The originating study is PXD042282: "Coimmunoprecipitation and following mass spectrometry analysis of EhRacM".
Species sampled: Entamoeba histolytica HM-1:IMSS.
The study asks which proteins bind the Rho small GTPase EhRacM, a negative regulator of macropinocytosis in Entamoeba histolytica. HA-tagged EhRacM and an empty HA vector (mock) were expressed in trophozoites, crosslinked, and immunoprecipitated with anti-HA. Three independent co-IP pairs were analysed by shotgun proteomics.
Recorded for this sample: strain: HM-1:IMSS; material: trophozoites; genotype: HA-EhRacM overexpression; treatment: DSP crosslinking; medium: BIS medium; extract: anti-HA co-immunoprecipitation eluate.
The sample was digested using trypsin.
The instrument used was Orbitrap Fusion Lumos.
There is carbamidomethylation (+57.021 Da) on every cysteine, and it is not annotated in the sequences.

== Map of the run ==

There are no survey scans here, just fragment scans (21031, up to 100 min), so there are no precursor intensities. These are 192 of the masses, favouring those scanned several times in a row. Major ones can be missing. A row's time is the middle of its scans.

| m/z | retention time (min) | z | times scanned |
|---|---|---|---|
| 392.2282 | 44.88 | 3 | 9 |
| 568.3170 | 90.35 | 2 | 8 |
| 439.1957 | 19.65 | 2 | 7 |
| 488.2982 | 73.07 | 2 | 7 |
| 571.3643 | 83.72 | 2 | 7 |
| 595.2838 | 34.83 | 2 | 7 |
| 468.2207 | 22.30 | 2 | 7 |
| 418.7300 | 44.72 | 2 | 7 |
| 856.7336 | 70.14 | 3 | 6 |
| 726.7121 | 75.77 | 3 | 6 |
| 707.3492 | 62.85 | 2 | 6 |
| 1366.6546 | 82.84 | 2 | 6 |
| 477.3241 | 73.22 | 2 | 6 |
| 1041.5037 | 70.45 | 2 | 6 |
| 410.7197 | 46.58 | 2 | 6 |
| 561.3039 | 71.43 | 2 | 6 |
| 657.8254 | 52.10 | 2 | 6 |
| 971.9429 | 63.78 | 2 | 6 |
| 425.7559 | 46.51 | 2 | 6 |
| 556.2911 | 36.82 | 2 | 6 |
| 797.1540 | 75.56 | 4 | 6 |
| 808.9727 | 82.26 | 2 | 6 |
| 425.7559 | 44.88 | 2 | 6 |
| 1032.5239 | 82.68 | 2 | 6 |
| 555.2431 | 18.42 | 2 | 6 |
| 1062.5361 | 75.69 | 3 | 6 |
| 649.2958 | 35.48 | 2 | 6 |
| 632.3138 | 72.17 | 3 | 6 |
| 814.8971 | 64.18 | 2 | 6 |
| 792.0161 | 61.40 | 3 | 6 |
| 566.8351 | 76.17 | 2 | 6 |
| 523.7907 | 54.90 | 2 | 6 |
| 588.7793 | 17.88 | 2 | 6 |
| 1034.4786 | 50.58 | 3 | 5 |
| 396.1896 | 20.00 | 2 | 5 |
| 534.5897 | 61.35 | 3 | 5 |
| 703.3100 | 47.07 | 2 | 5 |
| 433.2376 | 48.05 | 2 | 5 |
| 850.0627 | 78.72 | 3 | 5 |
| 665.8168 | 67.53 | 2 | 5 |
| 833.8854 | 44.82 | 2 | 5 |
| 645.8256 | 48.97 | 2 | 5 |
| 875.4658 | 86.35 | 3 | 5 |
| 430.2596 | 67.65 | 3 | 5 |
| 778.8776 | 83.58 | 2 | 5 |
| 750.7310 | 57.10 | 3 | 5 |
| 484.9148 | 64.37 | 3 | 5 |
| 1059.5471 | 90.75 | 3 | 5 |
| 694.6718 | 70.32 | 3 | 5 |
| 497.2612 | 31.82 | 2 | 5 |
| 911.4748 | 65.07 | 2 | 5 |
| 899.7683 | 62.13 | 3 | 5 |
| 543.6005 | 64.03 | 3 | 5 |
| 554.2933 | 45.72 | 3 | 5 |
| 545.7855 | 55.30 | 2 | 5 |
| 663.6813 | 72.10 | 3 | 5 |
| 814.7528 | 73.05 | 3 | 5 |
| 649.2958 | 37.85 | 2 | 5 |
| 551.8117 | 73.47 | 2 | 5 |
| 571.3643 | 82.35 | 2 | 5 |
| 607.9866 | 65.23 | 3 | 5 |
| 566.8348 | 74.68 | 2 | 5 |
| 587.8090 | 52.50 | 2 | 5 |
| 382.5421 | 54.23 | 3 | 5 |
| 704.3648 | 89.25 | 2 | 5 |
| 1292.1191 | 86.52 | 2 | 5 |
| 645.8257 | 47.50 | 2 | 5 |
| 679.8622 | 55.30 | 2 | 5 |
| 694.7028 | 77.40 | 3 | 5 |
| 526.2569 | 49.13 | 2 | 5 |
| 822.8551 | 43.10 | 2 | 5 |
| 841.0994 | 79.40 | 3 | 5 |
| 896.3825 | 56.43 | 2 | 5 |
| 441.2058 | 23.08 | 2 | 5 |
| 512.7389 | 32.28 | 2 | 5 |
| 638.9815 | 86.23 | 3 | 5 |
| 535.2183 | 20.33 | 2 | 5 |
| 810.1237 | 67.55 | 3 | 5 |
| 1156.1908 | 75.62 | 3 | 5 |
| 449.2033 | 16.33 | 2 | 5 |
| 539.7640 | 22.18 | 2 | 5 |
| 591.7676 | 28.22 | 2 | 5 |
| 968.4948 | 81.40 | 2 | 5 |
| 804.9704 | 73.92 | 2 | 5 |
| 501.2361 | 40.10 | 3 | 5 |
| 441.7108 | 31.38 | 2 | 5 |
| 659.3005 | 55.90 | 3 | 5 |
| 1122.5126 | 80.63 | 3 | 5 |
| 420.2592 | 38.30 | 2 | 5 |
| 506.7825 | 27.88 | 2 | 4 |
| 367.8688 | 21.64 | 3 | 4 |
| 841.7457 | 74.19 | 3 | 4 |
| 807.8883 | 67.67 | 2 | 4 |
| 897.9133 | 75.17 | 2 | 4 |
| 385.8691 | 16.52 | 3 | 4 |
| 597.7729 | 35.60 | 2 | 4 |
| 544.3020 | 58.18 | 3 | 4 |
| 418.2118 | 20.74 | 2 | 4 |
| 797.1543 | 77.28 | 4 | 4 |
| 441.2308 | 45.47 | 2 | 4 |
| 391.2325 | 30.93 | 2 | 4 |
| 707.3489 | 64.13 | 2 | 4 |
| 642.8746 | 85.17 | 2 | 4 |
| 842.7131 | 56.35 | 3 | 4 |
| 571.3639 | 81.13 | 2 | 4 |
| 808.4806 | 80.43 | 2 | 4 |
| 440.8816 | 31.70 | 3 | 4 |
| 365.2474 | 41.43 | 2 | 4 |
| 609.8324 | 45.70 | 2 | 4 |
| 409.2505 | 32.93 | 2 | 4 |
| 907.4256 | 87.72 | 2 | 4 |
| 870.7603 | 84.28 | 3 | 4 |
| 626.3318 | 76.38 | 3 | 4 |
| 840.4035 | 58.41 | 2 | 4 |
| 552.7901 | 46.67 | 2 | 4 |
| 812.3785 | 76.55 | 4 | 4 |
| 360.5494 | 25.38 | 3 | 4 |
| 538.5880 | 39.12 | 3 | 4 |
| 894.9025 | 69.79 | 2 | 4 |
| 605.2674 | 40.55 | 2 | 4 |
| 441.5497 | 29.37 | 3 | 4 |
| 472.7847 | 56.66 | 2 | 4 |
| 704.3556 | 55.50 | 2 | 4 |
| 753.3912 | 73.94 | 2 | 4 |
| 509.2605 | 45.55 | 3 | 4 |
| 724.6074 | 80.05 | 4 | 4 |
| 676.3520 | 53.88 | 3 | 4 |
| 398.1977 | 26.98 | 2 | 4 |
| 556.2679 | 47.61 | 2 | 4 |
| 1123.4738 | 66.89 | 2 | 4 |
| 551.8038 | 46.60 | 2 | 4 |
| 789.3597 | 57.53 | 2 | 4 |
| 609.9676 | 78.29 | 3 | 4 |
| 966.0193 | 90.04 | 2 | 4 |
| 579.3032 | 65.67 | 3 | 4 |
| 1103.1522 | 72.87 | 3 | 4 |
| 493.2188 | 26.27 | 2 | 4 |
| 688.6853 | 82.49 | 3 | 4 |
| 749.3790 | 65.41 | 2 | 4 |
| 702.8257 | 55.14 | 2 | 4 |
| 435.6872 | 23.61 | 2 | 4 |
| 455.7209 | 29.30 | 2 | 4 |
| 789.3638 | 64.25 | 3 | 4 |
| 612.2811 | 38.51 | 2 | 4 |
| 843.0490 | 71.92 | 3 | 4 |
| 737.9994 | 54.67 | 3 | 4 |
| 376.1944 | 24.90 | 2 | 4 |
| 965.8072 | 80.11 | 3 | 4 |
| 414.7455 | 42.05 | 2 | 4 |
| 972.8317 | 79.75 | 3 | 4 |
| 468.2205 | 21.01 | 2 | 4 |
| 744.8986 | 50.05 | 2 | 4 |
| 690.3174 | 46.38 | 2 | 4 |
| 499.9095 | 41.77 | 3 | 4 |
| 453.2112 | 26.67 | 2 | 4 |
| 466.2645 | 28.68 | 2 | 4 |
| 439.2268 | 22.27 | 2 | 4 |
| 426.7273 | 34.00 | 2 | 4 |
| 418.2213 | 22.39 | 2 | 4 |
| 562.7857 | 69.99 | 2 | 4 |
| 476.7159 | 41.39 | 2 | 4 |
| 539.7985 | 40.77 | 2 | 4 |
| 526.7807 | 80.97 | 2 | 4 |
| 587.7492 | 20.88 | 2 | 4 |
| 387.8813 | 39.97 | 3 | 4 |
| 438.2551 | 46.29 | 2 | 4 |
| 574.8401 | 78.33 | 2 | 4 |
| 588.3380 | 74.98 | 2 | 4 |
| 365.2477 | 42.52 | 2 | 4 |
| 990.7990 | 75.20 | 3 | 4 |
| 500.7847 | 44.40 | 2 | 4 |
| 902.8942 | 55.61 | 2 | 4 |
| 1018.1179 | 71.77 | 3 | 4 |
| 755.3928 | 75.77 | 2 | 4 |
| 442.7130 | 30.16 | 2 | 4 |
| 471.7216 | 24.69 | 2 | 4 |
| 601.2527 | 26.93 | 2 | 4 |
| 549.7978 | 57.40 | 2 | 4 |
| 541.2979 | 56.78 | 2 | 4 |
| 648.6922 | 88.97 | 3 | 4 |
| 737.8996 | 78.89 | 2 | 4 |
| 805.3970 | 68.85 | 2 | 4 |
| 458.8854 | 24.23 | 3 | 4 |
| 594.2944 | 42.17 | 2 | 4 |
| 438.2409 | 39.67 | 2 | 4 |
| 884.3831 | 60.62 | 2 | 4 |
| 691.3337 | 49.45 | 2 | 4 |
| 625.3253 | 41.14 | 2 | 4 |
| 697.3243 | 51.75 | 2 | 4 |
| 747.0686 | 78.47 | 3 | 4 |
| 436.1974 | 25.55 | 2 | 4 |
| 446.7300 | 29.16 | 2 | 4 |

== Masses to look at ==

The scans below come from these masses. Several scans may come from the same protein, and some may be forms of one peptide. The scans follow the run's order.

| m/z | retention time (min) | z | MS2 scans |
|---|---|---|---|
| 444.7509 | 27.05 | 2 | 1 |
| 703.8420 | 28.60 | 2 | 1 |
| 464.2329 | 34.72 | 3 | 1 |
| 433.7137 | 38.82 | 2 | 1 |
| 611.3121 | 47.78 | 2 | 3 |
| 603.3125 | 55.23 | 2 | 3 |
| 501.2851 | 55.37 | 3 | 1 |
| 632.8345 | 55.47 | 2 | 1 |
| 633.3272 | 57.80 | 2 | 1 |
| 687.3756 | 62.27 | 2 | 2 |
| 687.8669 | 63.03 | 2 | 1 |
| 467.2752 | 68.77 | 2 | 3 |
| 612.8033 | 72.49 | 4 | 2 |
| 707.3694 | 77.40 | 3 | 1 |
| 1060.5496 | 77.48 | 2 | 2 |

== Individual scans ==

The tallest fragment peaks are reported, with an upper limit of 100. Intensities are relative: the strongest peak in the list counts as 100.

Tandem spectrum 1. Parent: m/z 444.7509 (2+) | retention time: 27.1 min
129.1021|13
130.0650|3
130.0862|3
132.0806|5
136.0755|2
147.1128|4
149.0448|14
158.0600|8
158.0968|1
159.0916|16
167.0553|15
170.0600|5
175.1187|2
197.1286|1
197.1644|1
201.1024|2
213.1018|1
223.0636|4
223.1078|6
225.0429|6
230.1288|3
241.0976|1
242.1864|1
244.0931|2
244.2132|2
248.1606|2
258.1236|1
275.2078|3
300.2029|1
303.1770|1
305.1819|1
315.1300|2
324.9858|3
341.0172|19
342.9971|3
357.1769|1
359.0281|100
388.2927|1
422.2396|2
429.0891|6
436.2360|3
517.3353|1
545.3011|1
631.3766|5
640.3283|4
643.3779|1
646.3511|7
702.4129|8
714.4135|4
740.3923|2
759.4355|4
Possible sequences:
#1 WANEIKK	0.99
Protein: Pyruvate, phosphate dikinase (PPDK, P37213)
Assignments: 129.1021 -> y1-H2O, 130.0862 -> y1-NH3, 147.1128 -> y1, 159.0916 -> imm W, 230.1288 -> a2, 258.1236 -> b2, 275.2078 -> y2, 388.2927 -> y3, 436.2360 -> precursor-NH3^2, 517.3353 -> y4, 631.3766 -> y5, 702.4129 -> y6

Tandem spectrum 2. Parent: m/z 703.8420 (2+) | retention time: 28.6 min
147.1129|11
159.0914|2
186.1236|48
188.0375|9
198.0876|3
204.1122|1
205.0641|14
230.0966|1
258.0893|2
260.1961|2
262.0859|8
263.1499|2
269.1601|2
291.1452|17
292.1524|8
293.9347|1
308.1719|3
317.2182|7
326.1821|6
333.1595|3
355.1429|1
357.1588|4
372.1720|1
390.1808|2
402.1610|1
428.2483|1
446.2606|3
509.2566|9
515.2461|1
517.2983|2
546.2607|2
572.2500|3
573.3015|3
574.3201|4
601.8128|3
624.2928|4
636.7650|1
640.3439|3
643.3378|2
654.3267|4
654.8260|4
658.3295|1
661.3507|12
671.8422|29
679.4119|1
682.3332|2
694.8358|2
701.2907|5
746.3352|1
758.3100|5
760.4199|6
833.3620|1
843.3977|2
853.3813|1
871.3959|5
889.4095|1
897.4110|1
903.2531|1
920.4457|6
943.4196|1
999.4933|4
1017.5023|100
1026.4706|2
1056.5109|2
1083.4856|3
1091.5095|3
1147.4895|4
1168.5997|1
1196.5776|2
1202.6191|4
Possible sequences:
#1 GM[Oxidation]GKPCVSGAEGIK	0.99
Protein: Pyruvate, phosphate dikinase (PPDK, P37213)
Assignments: 147.1129 -> y1, 186.1236 -> internal-GK, 198.0876 -> b3-CH4SO, 205.0641 -> b2, 230.0966 -> internal-PC-CO, 258.0893 -> internal-PC, 260.1961 -> y2, 262.0859 -> b3, 317.2182 -> y3, 326.1821 -> b4-CH4SO, 333.1595 -> internal-M[Oxidation]GK, 357.1588 -> internal-PCV, 372.1720 -> b4-H2O, 390.1808 -> b4, 428.2483 -> y4-H2O, 446.2606 -> y4, 509.2566 -> y10^2, 517.2983 -> y5, 572.2500 -> internal-PCVSGA, 573.3015 -> y11^2, 574.3201 -> y6, 601.8128 -> y12^2, 643.3378 -> y7-H2O, 661.3507 -> y7, 671.8422 -> precursor-CH4SO^2, 682.3332 -> b7-CH4SO, 694.8358 -> precursor-H2O^2, 746.3352 -> b7, 760.4199 -> y8, 833.3620 -> b8, 920.4457 -> y9, 943.4196 -> b10-H2O, 999.4933 -> y10-H2O, 1017.5023 -> y10, 1026.4706 -> b11-CH4SO, 1083.4856 -> b12-CH4SO, 1147.4895 -> b12, 1196.5776 -> b13-CH4SO, 1202.6191 -> y12

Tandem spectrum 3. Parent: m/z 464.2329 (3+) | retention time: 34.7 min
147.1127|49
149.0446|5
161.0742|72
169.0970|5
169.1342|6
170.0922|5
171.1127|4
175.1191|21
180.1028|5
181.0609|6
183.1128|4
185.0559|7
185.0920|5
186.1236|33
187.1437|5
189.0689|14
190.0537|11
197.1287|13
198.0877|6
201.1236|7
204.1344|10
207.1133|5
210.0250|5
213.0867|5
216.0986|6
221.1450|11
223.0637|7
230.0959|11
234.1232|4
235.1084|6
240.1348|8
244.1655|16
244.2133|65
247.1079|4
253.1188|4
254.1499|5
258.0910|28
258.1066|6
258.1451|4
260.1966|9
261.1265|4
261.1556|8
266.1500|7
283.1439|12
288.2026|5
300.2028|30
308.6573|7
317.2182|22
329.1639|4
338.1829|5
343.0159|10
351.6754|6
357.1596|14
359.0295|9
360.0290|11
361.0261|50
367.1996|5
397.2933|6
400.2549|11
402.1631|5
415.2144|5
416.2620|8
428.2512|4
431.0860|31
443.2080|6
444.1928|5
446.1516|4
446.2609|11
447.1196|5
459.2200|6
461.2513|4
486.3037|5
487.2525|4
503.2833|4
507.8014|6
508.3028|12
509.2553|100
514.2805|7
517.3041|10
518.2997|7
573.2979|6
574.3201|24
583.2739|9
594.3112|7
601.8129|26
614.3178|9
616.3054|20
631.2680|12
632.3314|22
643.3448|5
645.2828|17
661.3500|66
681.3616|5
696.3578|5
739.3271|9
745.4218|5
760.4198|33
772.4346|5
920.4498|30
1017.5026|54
Against scan 2, this peptide measures about 15.99 Da lighter. Recurring here: that scan's y6, y7, y8, y9, y10, y10^2, y11^2 and y12^2. Moved by the same mass: that scan's b2 to 189.0689.
Possible sequences:
#1 GMGKPCVSGAEGIK	0.99
Protein: Pyruvate, phosphate dikinase (PPDK, P37213)
Assignments: 147.1127 -> y1, 161.0742 -> a2, 171.1127 -> internal-GI, 186.1236 -> internal-GK, 189.0689 -> b2, 198.0877 -> internal-SGA-H2O, 216.0986 -> internal-SGA, 230.0959 -> internal-PC-CO, 258.0910 -> internal-PC, 258.1066 -> internal-GAE, 260.1966 -> y2, 317.2182 -> y3, 357.1596 -> b4-NH3, 428.2512 -> y4-H2O, 443.2080 -> internal-GKPC, 444.1928 -> internal-PCVS, 446.2609 -> y4, 509.2553 -> y10^2, 573.2979 -> y11^2, 574.3201 -> y6, 601.8129 -> y12^2, 631.2680 -> b6, 643.3448 -> y7-H2O, 661.3500 -> y7, 760.4198 -> y8, 920.4498 -> y9, 1017.5026 -> y10

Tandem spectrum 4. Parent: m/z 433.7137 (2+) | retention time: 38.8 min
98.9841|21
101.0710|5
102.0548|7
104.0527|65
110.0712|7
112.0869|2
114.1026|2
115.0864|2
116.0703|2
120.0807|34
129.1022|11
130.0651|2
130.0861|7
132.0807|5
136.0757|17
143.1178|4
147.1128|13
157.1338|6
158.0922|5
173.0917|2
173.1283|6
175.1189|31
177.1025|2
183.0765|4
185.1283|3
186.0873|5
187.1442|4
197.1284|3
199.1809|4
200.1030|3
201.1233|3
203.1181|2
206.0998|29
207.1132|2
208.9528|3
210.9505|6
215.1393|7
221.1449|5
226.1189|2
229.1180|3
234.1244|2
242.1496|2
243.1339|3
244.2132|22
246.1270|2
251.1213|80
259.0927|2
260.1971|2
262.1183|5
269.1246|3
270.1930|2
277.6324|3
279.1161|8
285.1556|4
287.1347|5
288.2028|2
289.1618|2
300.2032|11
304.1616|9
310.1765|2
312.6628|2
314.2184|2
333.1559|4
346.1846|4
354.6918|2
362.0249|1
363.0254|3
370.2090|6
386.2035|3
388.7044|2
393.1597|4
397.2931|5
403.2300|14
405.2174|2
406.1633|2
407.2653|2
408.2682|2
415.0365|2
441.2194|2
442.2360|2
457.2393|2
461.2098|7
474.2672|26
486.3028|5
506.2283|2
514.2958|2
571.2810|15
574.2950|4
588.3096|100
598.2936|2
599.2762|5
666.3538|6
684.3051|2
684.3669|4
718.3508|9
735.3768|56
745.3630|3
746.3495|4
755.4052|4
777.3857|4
Possible sequences:
#1 MFNAVER	0.99
Protein: Pyruvate, phosphate dikinase (PPDK, P37213)
Assignments: 102.0548 -> imm E, 104.0527 -> imm M, 112.0869 -> imm R-NH3, 120.0807 -> imm F, 158.0922 -> y1-NH3, 175.1189 -> y1, 186.0873 -> internal-NA, 201.1233 -> internal-VE-CO, 229.1180 -> internal-VE, 234.1244 -> internal-FN-CO, 251.1213 -> a2, 262.1183 -> internal-FN, 279.1161 -> b2, 285.1556 -> internal-NAV, 287.1347 -> y2-NH3, 304.1616 -> y2, 333.1559 -> internal-FNA, 386.2035 -> y3-NH3, 393.1597 -> b3, 403.2300 -> y3, 457.2393 -> y4-NH3, 474.2672 -> y4, 571.2810 -> y5-NH3, 588.3096 -> y5, 718.3508 -> y6-NH3, 735.3768 -> y6

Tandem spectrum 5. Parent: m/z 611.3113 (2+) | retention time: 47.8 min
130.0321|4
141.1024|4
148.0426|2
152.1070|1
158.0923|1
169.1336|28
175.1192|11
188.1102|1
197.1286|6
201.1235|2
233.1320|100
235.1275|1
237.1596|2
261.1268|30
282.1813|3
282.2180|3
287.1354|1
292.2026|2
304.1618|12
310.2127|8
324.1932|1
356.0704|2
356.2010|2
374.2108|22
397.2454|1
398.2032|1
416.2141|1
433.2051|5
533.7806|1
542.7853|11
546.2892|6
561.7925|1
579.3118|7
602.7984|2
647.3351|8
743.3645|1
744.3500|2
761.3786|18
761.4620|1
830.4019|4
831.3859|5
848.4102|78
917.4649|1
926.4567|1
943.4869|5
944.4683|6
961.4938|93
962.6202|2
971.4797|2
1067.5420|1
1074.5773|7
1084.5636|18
Possible sequences:
#1 M[Oxidation]ILSNTLEER	0.99
Protein: Pyruvate, phosphate dikinase (PPDK, P37213)
Assignments: 158.0923 -> y1-NH3, 175.1192 -> y1, 197.1286 -> b2-CH4SO, 201.1235 -> internal-LS, 233.1320 -> a2, 261.1268 -> b2, 287.1354 -> y2-NH3, 304.1618 -> y2, 310.2127 -> b3-CH4SO, 356.2010 -> b3-H2O, 374.2108 -> b3, 397.2454 -> b4-CH4SO, 416.2141 -> internal-LSNT, 433.2051 -> y3, 546.2892 -> y4, 579.3118 -> precursor-CH4SO^2, 602.7984 -> precursor-NH3^2, 647.3351 -> y5, 743.3645 -> y6-H2O, 744.3500 -> y6-NH3, 761.3786 -> y6, 830.4019 -> y7-H2O, 831.3859 -> y7-NH3, 848.4102 -> y7, 943.4869 -> y8-H2O, 944.4683 -> y8-NH3, 961.4938 -> y8, 1074.5773 -> y9

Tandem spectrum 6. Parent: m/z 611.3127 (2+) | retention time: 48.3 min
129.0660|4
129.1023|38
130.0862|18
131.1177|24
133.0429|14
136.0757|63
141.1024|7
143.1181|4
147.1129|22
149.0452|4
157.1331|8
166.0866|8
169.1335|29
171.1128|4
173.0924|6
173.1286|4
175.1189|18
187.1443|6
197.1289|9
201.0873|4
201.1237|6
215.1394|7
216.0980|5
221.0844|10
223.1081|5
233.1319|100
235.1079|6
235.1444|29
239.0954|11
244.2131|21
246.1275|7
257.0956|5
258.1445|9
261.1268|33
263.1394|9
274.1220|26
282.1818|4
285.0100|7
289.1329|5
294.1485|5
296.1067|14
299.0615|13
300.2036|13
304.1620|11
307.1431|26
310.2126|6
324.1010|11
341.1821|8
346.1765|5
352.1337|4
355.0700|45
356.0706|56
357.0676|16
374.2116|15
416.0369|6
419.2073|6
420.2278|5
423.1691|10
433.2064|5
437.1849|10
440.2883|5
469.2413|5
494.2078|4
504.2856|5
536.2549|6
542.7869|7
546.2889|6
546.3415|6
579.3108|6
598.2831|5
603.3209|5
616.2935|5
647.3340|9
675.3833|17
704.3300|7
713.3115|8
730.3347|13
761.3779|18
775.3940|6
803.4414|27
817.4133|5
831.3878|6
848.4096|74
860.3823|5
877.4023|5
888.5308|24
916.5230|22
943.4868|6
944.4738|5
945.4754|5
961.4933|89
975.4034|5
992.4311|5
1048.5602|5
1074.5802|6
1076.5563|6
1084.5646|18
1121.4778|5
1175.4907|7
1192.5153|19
The same precursor as scan 5 and at about the same time. The peaks in common include that scan's y2, y3, y4, y5, y6, y7, y8 and y9.
Possible sequences:
#1 M[Oxidation]ILSNTLEER	0.99
Protein: Pyruvate, phosphate dikinase (PPDK, P37213)
Assignments: 175.1189 -> y1, 197.1289 -> b2-CH4SO, 233.1319 -> a2, 261.1268 -> b2, 304.1620 -> y2, 310.2126 -> b3-CH4SO, 374.2116 -> b3, 433.2064 -> y3, 546.2889 -> y4, 579.3108 -> precursor-CH4SO^2, 647.3340 -> y5, 761.3779 -> y6, 831.3878 -> y7-NH3, 848.4096 -> y7, 943.4868 -> y8-H2O, 944.4738 -> y8-NH3, 945.4754 -> y8-NH3 iso1, 961.4933 -> y8, 1074.5802 -> y9
Apparently also in the isolation window: RLYLEQICK (2+, m/z 611.84): 147.1129 -> y1, 307.1431 -> y2, 420.2278 -> y3, 546.3415 -> b4, 675.3833 -> b5, 803.4414 -> b6, 916.5230 -> b7, 1076.5563 -> b8

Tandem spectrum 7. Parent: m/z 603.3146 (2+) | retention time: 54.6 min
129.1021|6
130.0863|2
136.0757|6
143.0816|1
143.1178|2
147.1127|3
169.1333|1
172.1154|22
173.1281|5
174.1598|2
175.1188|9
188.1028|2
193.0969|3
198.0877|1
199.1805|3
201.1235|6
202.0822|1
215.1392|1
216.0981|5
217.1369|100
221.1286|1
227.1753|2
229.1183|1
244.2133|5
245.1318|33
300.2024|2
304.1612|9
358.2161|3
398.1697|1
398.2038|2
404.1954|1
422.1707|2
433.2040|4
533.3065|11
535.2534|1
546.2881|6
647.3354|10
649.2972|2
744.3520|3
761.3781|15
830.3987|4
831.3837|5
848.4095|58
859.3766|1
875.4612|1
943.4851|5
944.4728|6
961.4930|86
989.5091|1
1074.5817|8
Compared with scan 5, this peptide measures about 15.99 Da lighter. The peaks in common include that scan's y2, y3, y4, y5, y6, y7, y8 and y9. Moved by the same mass: scan 5's b2 to 245.1318, b3 to 358.2161.
Possible sequences:
#1 MILSNTLEER	0.99
Protein: Pyruvate, phosphate dikinase (PPDK, P37213)
Assignments: 173.1281 -> internal-LS-CO, 175.1188 -> y1, 188.1028 -> internal-NT-CO, 198.0877 -> internal-NT-H2O, 199.1805 -> internal-IL-CO, 201.1235 -> internal-LS, 202.0822 -> internal-SN, 215.1392 -> internal-TL, 216.0981 -> internal-NT, 217.1369 -> a2, 227.1753 -> internal-IL, 245.1318 -> b2, 304.1612 -> y2, 358.2161 -> b3, 433.2040 -> y3, 546.2881 -> y4, 647.3354 -> y5, 744.3520 -> y6-NH3, 761.3781 -> y6, 830.3987 -> y7-H2O, 831.3837 -> y7-NH3, 848.4095 -> y7, 943.4851 -> y8-H2O, 944.4728 -> y8-NH3, 961.4930 -> y8, 1074.5817 -> y9

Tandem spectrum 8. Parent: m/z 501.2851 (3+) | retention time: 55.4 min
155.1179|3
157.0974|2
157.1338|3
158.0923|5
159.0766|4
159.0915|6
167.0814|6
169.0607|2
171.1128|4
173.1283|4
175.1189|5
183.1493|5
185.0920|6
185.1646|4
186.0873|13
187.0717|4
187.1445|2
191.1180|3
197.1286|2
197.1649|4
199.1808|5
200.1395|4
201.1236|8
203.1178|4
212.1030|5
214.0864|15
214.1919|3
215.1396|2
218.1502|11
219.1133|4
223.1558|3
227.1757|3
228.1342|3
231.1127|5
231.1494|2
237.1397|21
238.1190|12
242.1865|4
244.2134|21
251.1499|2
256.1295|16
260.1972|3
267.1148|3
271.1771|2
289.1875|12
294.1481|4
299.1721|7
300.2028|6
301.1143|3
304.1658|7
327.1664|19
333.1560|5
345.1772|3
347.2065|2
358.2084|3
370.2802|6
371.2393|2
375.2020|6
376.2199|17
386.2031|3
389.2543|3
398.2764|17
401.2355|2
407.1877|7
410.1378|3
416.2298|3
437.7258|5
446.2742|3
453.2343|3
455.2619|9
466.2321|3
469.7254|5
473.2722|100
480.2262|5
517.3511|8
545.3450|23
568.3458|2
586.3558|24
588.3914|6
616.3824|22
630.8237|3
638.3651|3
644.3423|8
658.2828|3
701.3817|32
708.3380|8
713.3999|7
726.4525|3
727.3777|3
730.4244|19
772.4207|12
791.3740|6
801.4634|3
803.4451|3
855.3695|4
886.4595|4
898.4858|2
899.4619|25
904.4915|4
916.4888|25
Possible sequences:
#1 KIGVFANADLPSAAK	0.99
Protein: Pyruvate, phosphate dikinase (PPDK, P37213)
Assignments: 157.0974 -> internal-GV, 158.0923 -> internal-AN-CO, 159.0766 -> internal-SA, 167.0814 -> internal-PS-H2O, 171.1128 -> internal-IG, 185.0920 -> internal-PS, 186.0873 -> internal-AN, 187.0717 -> internal-AD, 191.1180 -> internal-FA-CO, 200.1395 -> y2-H2O, 201.1236 -> y2-NH3, 214.1919 -> a2, 218.1502 -> y2, 219.1133 -> internal-FA, 228.1342 -> y5-H2O^2, 237.1397 -> y5^2, 238.1190 -> internal-PSA-H2O, 242.1865 -> b2, 256.1295 -> internal-PSA, 271.1771 -> y3-H2O, 289.1875 -> y3, 301.1143 -> internal-NAD, 304.1658 -> internal-GVF, 327.1664 -> internal-PSAA, 333.1560 -> internal-FAN, 358.2084 -> y4-H2O, 370.2802 -> a4, 375.2020 -> internal-GVFA, 376.2199 -> y4, 398.2764 -> b4, 401.2355 -> b8^2, 455.2619 -> y5-H2O, 473.2722 -> y5, 517.3511 -> a5, 545.3450 -> b5, 568.3458 -> y6-H2O, 586.3558 -> y6, 588.3914 -> a6, 616.3824 -> b6, 701.3817 -> y7, 713.3999 -> b7-NH3, 730.4244 -> b7, 772.4207 -> y8, 801.4634 -> b8, 886.4595 -> y9, 898.4858 -> b9-H2O, 899.4619 -> b9-NH3, 916.4888 -> b9
Apparently also in the isolation window: FM[Oxidation]DIWM[Oxidation]K (2+, m/z 501.73): 294.1481 -> y2, 410.1378 -> b3, 480.2262 -> y3, 708.3380 -> y5, 855.3695 -> y6

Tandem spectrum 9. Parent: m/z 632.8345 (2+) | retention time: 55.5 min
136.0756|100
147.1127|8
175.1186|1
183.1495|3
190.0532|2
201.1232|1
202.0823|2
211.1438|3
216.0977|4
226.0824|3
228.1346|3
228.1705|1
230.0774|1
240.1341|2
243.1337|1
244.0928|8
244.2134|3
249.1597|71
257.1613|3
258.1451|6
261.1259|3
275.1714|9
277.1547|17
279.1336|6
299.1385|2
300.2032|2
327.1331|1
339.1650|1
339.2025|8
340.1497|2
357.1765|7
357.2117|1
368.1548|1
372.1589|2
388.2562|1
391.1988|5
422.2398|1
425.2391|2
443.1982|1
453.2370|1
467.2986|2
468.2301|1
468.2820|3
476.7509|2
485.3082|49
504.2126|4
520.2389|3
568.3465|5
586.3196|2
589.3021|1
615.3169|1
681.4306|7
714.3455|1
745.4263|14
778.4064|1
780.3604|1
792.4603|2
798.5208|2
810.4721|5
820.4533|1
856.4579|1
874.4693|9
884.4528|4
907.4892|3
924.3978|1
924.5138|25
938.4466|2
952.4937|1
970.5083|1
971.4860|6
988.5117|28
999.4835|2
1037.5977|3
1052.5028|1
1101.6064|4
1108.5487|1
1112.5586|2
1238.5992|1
Possible sequences:
#1 YLNELM[Oxidation]PLQK	0.99
Protein: Pyruvate, phosphate dikinase (PPDK, P37213)
Assignments: 136.0756 -> imm Y, 147.1127 -> y1, 183.1495 -> internal-PL-CO, 211.1438 -> internal-PL, 216.0977 -> internal-NE-CO, 226.0824 -> internal-NE-H2O, 228.1346 -> internal-LN, 243.1337 -> internal-EL, 244.0928 -> internal-NE, 249.1597 -> a2, 257.1613 -> y2-H2O, 258.1451 -> y2-NH3, 261.1259 -> internal-LM[Oxidation], 275.1714 -> y2, 277.1547 -> b2, 339.1650 -> internal-LNE-H2O, 339.2025 -> internal-PLQ, 357.1765 -> internal-LNE, 388.2562 -> y3, 391.1988 -> b3, 467.2986 -> y4-H2O, 468.2820 -> y4-NH3, 485.3082 -> y4, 504.2126 -> internal-NELM[Oxidation], 520.2389 -> b4, 568.3465 -> y5-CH4SO, 615.3169 -> b5-H2O, 681.4306 -> y6-CH4SO, 745.4263 -> y6, 780.3604 -> b6, 810.4721 -> y7-CH4SO, 856.4579 -> y7-H2O, 874.4693 -> y7, 924.5138 -> y8-CH4SO, 970.5083 -> y8-H2O, 971.4860 -> y8-NH3, 988.5117 -> y8, 1037.5977 -> y9-CH4SO, 1101.6064 -> y9

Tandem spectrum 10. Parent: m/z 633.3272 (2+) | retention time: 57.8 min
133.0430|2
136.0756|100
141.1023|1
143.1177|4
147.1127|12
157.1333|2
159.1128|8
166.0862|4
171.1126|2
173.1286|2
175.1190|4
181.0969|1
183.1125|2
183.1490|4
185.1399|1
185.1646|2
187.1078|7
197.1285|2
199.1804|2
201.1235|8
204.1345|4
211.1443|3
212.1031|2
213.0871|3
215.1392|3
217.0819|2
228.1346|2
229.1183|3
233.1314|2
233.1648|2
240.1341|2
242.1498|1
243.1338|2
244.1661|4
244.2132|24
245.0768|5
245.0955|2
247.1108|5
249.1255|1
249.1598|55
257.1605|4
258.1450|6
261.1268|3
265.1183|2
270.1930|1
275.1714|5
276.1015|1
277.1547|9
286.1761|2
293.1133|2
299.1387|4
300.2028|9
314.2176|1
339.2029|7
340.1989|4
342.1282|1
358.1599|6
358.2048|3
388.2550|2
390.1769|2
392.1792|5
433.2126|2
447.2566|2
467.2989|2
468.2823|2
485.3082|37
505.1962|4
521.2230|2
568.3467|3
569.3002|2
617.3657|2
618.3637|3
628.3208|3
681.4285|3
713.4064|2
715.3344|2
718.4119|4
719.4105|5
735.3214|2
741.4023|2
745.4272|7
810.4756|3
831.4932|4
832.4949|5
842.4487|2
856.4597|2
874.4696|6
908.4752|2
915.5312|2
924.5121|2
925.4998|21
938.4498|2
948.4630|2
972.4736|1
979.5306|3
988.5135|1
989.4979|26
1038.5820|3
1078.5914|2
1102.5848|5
Compared with scan 9, this peptide measures about 0.99 Da heavier. Shared peaks include that scan's b2, y1, y2, y3, y4, y6 and y7. Shifted by that mass: scan 9's b3 to 392.1792, b4 to 521.2230, y8 to 989.4979, y9 to 1102.5848.
Possible sequences:
#1 YLN[Deamidated]ELM[Oxidation]PLQK	0.99
Protein: Pyruvate, phosphate dikinase (PPDK, P37213)
Assignments: 136.0756 -> imm Y, 147.1127 -> y1, 183.1490 -> internal-PL-CO, 201.1235 -> internal-LN[Deamidated]-CO, 211.1443 -> internal-PL, 215.1392 -> internal-EL-CO, 217.0819 -> internal-N[Deamidated]E-CO, 229.1183 -> internal-LN[Deamidated], 233.1314 -> internal-LM[Oxidation]-CO, 242.1498 -> internal-LQ, 243.1338 -> internal-EL, 245.0768 -> internal-N[Deamidated]E, 245.0955 -> internal-M[Oxidation]P, 249.1598 -> a2, 257.1605 -> y2-H2O, 258.1450 -> y2-NH3, 261.1268 -> internal-LM[Oxidation], 275.1714 -> y2, 277.1547 -> b2, 339.2029 -> internal-PLQ, 358.1599 -> internal-LN[Deamidated]E, 388.2550 -> y3, 392.1792 -> b3, 467.2989 -> y4-H2O, 468.2823 -> y4-NH3, 485.3082 -> y4, 505.1962 -> internal-N[Deamidated]ELM[Oxidation], 521.2230 -> b4, 568.3467 -> y5-CH4SO, 681.4285 -> y6-CH4SO, 745.4272 -> y6, 810.4756 -> y7-CH4SO, 856.4597 -> y7-H2O, 874.4696 -> y7, 925.4998 -> y8-CH4SO, 972.4736 -> y8-NH3, 989.4979 -> y8, 1038.5820 -> y9-CH4SO, 1102.5848 -> y9

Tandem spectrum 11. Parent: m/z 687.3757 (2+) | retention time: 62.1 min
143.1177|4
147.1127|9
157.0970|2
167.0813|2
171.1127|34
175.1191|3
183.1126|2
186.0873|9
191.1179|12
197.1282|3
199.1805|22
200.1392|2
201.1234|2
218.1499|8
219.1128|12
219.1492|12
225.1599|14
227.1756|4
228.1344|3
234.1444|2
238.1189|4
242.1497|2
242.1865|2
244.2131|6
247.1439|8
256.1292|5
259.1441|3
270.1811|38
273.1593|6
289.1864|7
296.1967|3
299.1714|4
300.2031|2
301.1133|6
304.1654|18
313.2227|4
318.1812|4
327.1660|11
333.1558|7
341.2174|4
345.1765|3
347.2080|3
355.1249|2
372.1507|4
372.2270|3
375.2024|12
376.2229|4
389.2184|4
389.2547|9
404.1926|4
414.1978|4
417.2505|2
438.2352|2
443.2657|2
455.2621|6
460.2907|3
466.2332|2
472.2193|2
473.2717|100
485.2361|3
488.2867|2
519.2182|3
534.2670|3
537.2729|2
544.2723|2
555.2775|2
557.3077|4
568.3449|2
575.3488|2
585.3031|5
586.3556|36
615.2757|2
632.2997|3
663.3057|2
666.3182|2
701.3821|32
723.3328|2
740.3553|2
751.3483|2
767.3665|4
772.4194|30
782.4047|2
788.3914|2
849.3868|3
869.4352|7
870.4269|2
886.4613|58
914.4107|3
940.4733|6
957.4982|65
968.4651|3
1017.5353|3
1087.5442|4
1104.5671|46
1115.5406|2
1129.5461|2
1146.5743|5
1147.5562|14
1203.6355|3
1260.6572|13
Compared with scan 8, this peptide measures about 128.10 Da lighter. Recurring here: scan 8's y2, y3, y4, y5, y6, y7, y8 and y9. Moved by the same mass: that scan's b4 to 270.1811 (b3 here), b5 to 417.2505 (b4 here), b6 to 488.2867 (b5 here), b9 to 788.3914 (b8 here).
Possible sequences:
#1 IGVFANADLPSAAK	0.99
Protein: Pyruvate, phosphate dikinase (PPDK, P37213)
Assignments: 143.1177 -> a2, 147.1127 -> y1, 157.0970 -> internal-GV, 171.1127 -> b2, 186.0873 -> internal-AN, 191.1179 -> internal-FA-CO, 200.1392 -> y2-H2O, 201.1234 -> y2-NH3, 218.1499 -> y2, 219.1128 -> internal-FA, 219.1492 -> internal-VF-CO, 238.1189 -> internal-PSA-H2O, 242.1865 -> a3, 247.1439 -> internal-VF, 256.1292 -> internal-PSA, 270.1811 -> b3, 289.1864 -> y3, 301.1133 -> internal-NAD, 304.1654 -> internal-GVF, 318.1812 -> internal-VFA, 327.1660 -> internal-PSAA, 333.1558 -> internal-FAN, 372.1507 -> internal-ANAD, 375.2024 -> internal-GVFA, 376.2229 -> y4, 389.2547 -> a4, 404.1926 -> internal-FANA, 414.1978 -> internal-NADL, 417.2505 -> b4, 455.2621 -> y5-H2O, 460.2907 -> a5, 473.2717 -> y5, 488.2867 -> b5, 544.2723 -> y11-NH3^2, 568.3449 -> y6-H2O, 585.3031 -> b6-NH3, 586.3556 -> y6, 701.3821 -> y7, 772.4194 -> y8, 788.3914 -> b8, 869.4352 -> y9-NH3, 886.4613 -> y9, 940.4733 -> y10-NH3, 957.4982 -> y10, 1087.5442 -> y11-NH3, 1104.5671 -> y11, 1203.6355 -> y12, 1260.6572 -> y13
Apparently also in the isolation window: LIGGALWEHYSK (2+, m/z 687.37): 227.1756 -> b2, 234.1444 -> y2, 341.2174 -> b4, 534.2670 -> y4, 663.3057 -> y5, 849.3868 -> y6, 1147.5562 -> y10

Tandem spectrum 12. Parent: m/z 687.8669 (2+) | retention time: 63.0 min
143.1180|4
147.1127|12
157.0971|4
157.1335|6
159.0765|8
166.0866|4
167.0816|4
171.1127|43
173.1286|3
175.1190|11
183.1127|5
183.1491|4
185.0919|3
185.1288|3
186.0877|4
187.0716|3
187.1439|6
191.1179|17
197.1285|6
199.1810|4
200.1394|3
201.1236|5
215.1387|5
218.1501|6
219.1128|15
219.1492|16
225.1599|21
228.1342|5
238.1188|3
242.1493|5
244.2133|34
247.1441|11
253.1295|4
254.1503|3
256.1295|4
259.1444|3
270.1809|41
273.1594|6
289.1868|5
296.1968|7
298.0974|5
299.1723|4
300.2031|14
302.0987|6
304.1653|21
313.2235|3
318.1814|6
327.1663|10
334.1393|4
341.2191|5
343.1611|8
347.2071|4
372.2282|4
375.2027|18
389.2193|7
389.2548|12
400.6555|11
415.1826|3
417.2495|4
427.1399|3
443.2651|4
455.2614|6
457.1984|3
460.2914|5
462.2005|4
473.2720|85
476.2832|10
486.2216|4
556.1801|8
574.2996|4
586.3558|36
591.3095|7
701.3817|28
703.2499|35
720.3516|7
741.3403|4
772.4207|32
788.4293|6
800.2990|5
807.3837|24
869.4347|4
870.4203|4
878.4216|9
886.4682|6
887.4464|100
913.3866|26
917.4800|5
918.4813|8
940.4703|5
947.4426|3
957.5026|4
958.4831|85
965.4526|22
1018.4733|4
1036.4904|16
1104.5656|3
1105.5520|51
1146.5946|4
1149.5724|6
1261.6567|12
Against scan 11, the neutral mass is about 0.98 Da heavier. Recurring here: that scan's b4, y1, y2, y3, y5, y6, y7 and y8. Moved by the same mass: that scan's y9 to 887.4464, y10 to 958.4831, y11 to 1105.5520.
Possible sequences:
#1 IGVFAN[Deamidated]ADLPSAAK	0.99
Protein: Pyruvate, phosphate dikinase (PPDK, P37213)
Assignments: 143.1180 -> a2, 147.1127 -> y1, 157.0971 -> internal-GV, 159.0765 -> internal-SA, 167.0816 -> internal-PS-H2O, 171.1127 -> b2, 185.0919 -> internal-PS, 187.0716 -> internal-AN[Deamidated], 191.1179 -> internal-FA-CO, 200.1394 -> y2-H2O, 201.1236 -> y2-NH3, 218.1501 -> y2, 219.1128 -> internal-FA, 219.1492 -> internal-VF-CO, 238.1188 -> internal-PSA-H2O, 247.1441 -> internal-VF, 256.1295 -> internal-PSA, 270.1809 -> b3, 289.1868 -> y3, 302.0987 -> internal-N[Deamidated]AD, 304.1653 -> internal-GVF, 318.1814 -> internal-VFA, 327.1663 -> internal-PSAA, 334.1393 -> internal-FAN[Deamidated], 375.2027 -> internal-GVFA, 389.2548 -> a4, 415.1826 -> internal-N[Deamidated]ADL, 417.2495 -> b4, 455.2614 -> y5-H2O, 473.2720 -> y5, 586.3558 -> y6, 701.3817 -> y7, 772.4207 -> y8, 869.4347 -> y9-H2O, 870.4203 -> y9-NH3, 887.4464 -> y9, 940.4703 -> y10-H2O, 958.4831 -> y10, 1105.5520 -> y11

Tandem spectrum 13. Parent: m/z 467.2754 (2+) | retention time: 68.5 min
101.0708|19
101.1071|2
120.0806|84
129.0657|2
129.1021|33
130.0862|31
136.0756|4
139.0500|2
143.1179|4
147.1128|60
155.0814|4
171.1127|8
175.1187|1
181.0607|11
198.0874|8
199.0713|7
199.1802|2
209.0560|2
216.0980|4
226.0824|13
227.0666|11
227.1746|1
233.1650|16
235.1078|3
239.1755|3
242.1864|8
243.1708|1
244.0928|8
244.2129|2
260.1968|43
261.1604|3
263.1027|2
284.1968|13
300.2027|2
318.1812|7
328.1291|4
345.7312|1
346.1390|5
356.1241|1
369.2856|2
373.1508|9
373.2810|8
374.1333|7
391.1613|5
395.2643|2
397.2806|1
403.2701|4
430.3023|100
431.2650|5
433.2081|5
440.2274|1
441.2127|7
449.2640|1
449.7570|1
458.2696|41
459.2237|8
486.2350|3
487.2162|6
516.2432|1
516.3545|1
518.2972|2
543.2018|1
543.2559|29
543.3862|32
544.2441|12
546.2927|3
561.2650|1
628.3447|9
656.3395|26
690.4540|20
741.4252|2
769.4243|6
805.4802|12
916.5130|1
Possible sequences:
#1 QDFIGLLK	0.99
Protein: Pyruvate, phosphate dikinase (PPDK, P37213)
Assignments: 101.0708 -> a1, 101.1071 -> imm K, 120.0806 -> imm F, 129.1021 -> y1-H2O, 130.0862 -> y1-NH3, 143.1179 -> internal-IG-CO, 147.1128 -> y1, 171.1127 -> internal-IG, 199.1802 -> internal-LL-CO, 216.0980 -> a2, 226.0824 -> b2-H2O, 227.0666 -> b2-NH3, 227.1746 -> internal-LL, 233.1650 -> internal-FI-CO, 235.1078 -> internal-DF-CO, 242.1864 -> y2-H2O, 243.1708 -> y2-NH3, 244.0928 -> b2, 260.1968 -> y2, 261.1604 -> internal-FI, 263.1027 -> internal-DF, 284.1968 -> internal-IGL, 318.1812 -> internal-FIG, 345.7312 -> y6^2, 373.1508 -> b3-H2O, 373.2810 -> y3, 374.1333 -> b3-NH3, 391.1613 -> b3, 397.2806 -> internal-IGLL, 430.3023 -> y4, 431.2650 -> internal-FIGL, 433.2081 -> internal-DFIG, 458.2696 -> precursor-H2O^2, 486.2350 -> b4-H2O, 487.2162 -> b4-NH3, 543.2559 -> b5-H2O, 543.3862 -> y5, 544.2441 -> b5-NH3, 561.2650 -> b5, 656.3395 -> b6-H2O, 690.4540 -> y6, 769.4243 -> b7-H2O, 805.4802 -> y7

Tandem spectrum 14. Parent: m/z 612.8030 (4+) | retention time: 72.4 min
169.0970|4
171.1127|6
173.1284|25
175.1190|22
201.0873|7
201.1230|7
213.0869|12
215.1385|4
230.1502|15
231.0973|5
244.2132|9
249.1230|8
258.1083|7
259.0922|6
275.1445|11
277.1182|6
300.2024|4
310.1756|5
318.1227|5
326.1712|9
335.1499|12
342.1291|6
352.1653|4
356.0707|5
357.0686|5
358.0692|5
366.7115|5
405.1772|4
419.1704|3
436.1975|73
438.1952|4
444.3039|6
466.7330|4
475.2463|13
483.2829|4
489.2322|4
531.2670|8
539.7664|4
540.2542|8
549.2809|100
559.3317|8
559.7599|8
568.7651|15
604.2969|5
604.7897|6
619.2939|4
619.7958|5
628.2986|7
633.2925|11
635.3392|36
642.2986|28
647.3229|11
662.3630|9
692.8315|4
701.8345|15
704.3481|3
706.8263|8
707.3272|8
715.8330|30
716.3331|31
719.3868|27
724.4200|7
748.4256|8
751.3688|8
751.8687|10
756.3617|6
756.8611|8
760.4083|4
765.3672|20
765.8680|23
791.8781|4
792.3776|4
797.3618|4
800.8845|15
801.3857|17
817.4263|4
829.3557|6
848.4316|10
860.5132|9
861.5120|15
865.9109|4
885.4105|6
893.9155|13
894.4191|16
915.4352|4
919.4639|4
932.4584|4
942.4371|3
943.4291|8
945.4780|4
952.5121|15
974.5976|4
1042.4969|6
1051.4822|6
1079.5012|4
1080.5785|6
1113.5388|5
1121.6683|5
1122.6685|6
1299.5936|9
Possible sequences:
#1 EETKPEDIHGFFVAEGILTCR	0.99
Protein: Pyruvate, phosphate dikinase (PPDK, P37213)
Assignments: 171.1127 -> internal-VA, 175.1190 -> y1, 201.0873 -> internal-AE, 215.1385 -> internal-LT, 230.1502 -> internal-TK, 231.0973 -> a2, 258.1083 -> internal-AEG, 259.0922 -> b2, 275.1445 -> y4^2, 318.1227 -> y2-NH3, 335.1499 -> y2, 342.1291 -> b3-H2O, 352.1653 -> internal-GFF, 419.1704 -> y3-NH3, 436.1975 -> y3, 531.2670 -> y4-H2O, 540.2542 -> b9^2, 549.2809 -> y4, 559.7599 -> b10-H2O^2, 568.7651 -> b10^2, 633.2925 -> b11-H2O^2, 642.2986 -> b11^2, 662.3630 -> y5, 706.8263 -> b12-H2O^2, 707.3272 -> b12-H2O^2 iso1, 715.8330 -> b12^2, 716.3331 -> b12^2 iso1, 719.3868 -> y6, 756.3617 -> b13-H2O^2, 756.8611 -> b13-NH3^2, 765.3672 -> b13^2, 765.8680 -> b13^2 iso1, 791.8781 -> b14-H2O^2, 792.3776 -> b14-NH3^2, 800.8845 -> b14^2, 801.3857 -> b14^2 iso1, 829.3557 -> b7, 848.4316 -> y7, 885.4105 -> b16-NH3^2, 893.9155 -> b16^2, 894.4191 -> b16^2 iso1, 919.4639 -> y8, 932.4584 -> y16^2, 942.4371 -> b8, 1079.5012 -> b9

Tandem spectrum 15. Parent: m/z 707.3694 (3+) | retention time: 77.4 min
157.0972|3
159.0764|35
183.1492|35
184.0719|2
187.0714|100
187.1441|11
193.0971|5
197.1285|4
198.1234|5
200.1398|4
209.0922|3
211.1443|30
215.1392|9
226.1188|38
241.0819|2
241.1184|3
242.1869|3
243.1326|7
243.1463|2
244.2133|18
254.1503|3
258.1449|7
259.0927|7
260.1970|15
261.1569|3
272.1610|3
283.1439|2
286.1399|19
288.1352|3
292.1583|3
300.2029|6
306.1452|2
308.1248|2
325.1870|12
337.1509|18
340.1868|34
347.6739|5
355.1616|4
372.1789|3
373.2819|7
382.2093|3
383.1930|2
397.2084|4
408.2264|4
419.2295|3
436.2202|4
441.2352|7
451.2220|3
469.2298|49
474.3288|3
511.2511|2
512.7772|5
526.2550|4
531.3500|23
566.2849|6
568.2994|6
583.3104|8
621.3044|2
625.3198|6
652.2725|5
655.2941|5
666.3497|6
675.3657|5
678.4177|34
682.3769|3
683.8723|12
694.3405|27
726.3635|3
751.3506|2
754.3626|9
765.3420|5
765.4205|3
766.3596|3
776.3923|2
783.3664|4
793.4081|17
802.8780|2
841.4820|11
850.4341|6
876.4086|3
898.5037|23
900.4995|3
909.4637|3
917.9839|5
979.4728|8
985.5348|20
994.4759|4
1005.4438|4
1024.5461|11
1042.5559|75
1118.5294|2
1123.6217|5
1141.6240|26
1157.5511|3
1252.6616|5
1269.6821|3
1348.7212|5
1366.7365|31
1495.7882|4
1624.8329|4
Possible sequences:
#1 GEVPLEEPQVGSGYFGTILK	0.99
Protein: Pyruvate, phosphate dikinase (PPDK, P37213)
Assignments: 157.0972 -> internal-VG, 159.0764 -> a2, 183.1492 -> internal-PL-CO, 187.0714 -> b2, 187.1441 -> y3^2, 197.1285 -> internal-VP, 198.1234 -> internal-PQ-CO, 211.1443 -> internal-PL, 215.1392 -> internal-TI, 226.1188 -> internal-PQ, 241.0819 -> internal-EE-H2O, 242.1869 -> y2-H2O, 243.1326 -> internal-LE, 254.1503 -> internal-GTI-H2O, 258.1449 -> a3, 259.0927 -> internal-EE, 260.1970 -> y2, 272.1610 -> internal-GTI, 286.1399 -> b3, 288.1352 -> internal-FGT-H2O, 306.1452 -> internal-FGT, 308.1248 -> internal-SGY, 325.1870 -> internal-PQV, 337.1509 -> internal-EPQ-H2O, 340.1868 -> internal-PLE, 355.1616 -> internal-EPQ, 372.1789 -> internal-LEE, 373.2819 -> y3, 382.2093 -> internal-PQVG, 383.1930 -> b4, 419.2295 -> internal-FGTI, 469.2298 -> internal-PLEE, 474.3288 -> y4, 512.7772 -> y10-H2O^2, 531.3500 -> y5, 566.2849 -> internal-PLEEP, 625.3198 -> b6, 675.3657 -> y13-NH3^2, 678.4177 -> y6, 683.8723 -> y13^2, 694.3405 -> internal-PLEEPQ, 726.3635 -> a7, 754.3626 -> b7, 841.4820 -> y7, 898.5037 -> y8, 909.4637 -> y17-NH3^2, 917.9839 -> y17^2, 979.4728 -> b9, 985.5348 -> y9, 1024.5461 -> y10-H2O, 1042.5559 -> y10, 1118.5294 -> b11-NH3, 1123.6217 -> y11-H2O, 1141.6240 -> y11, 1252.6616 -> y12-NH3, 1269.6821 -> y12, 1348.7212 -> y13-H2O, 1366.7365 -> y13, 1495.7882 -> y14, 1624.8329 -> y15

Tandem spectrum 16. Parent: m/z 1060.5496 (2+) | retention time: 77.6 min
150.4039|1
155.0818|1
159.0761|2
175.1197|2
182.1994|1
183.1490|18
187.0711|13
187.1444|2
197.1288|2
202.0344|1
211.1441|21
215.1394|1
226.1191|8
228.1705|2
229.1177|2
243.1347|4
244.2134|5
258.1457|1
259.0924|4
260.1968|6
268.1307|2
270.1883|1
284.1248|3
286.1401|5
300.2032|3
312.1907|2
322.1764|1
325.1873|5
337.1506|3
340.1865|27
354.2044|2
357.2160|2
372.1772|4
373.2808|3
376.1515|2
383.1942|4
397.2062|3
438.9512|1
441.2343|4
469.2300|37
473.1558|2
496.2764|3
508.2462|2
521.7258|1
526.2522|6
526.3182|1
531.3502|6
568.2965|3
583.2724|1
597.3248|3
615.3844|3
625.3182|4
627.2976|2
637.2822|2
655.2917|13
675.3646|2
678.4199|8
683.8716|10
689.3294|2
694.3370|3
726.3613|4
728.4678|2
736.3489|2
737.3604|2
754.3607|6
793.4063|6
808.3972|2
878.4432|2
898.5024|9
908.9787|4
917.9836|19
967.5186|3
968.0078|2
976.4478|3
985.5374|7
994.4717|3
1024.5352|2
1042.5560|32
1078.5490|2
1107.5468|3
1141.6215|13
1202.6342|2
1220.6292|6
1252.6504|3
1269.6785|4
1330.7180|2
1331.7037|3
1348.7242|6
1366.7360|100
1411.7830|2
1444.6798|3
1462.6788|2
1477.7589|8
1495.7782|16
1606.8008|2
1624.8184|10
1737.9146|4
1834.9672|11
Same neutral mass as scan 15, at another charge and at about the same time. Recurring here: scan 15's y10, y11, y12, y13, y13^2, y14, y15 and y17^2.
Possible sequences:
#1 GEVPLEEPQVGSGYFGTILK	0.99
Protein: Pyruvate, phosphate dikinase (PPDK, P37213)
Assignments: 159.0761 -> a2, 183.1490 -> internal-PL-CO, 187.0711 -> b2, 187.1444 -> internal-TI-CO, 197.1288 -> internal-VP, 211.1441 -> internal-PL, 215.1394 -> internal-TI, 226.1191 -> internal-PQ, 229.1177 -> internal-EV, 243.1347 -> internal-LE, 258.1457 -> a3, 259.0924 -> internal-EE, 260.1968 -> y2, 268.1307 -> b3-H2O, 286.1401 -> b3, 322.1764 -> internal-PLE-H2O, 325.1873 -> internal-PQV, 340.1865 -> internal-PLE, 372.1772 -> internal-LEE, 373.2808 -> y3, 383.1942 -> b4, 469.2300 -> internal-PLEE, 496.2764 -> b5, 531.3502 -> y5, 597.3248 -> a6, 625.3182 -> b6, 675.3646 -> y13-NH3^2, 678.4199 -> y6, 683.8716 -> y13^2, 694.3370 -> internal-PLEEPQ, 726.3613 -> a7, 736.3489 -> b7-H2O, 754.3607 -> b7, 898.5024 -> y8, 908.9787 -> y17-H2O^2, 917.9836 -> y17^2, 967.5186 -> y18^2, 985.5374 -> y9, 1042.5560 -> y10, 1078.5490 -> b10, 1141.6215 -> y11, 1252.6504 -> y12-NH3, 1269.6785 -> y12, 1348.7242 -> y13-H2O, 1366.7360 -> y13, 1477.7589 -> y14-H2O, 1495.7782 -> y14, 1606.8008 -> y15-H2O, 1624.8184 -> y15, 1737.9146 -> y16, 1834.9672 -> y17

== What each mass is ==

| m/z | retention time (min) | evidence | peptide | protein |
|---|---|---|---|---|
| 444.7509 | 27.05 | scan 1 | WANEIKK | PPDK |
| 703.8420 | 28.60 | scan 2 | GM[Oxidation]GKPCVSGAEGIK | PPDK |
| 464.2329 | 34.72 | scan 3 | GMGKPCVSGAEGIK | PPDK |
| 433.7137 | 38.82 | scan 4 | MFNAVER | PPDK |
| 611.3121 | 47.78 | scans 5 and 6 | M[Oxidation]ILSNTLEER | PPDK |
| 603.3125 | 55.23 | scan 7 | MILSNTLEER | PPDK |
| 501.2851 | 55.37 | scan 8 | KIGVFANADLPSAAK | PPDK |
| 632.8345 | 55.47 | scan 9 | YLNELM[Oxidation]PLQK | PPDK |
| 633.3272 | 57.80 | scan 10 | YLN[Deamidated]ELM[Oxidation]PLQK | PPDK |
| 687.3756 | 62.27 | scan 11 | IGVFANADLPSAAK | PPDK |
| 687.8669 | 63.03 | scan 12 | IGVFAN[Deamidated]ADLPSAAK | PPDK |
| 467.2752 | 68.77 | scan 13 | QDFIGLLK | PPDK |
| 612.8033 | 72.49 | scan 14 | EETKPEDIHGFFVAEGILTCR | PPDK |
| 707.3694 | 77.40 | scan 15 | GEVPLEEPQVGSGYFGTILK | PPDK |
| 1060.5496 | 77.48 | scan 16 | GEVPLEEPQVGSGYFGTILK | PPDK |

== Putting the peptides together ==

- Scans 1, 2, 3, 4, 5, 6, 7, 8, 9, 10, 11, 12, 13, 14, 15 and 16: 10 peptides of Pyruvate, phosphate dikinase (PPDK, P37213). These scans cover residues 428-448, 461-474, 507-547, 565-571, 578-587 and 590-607 of its 885 residues.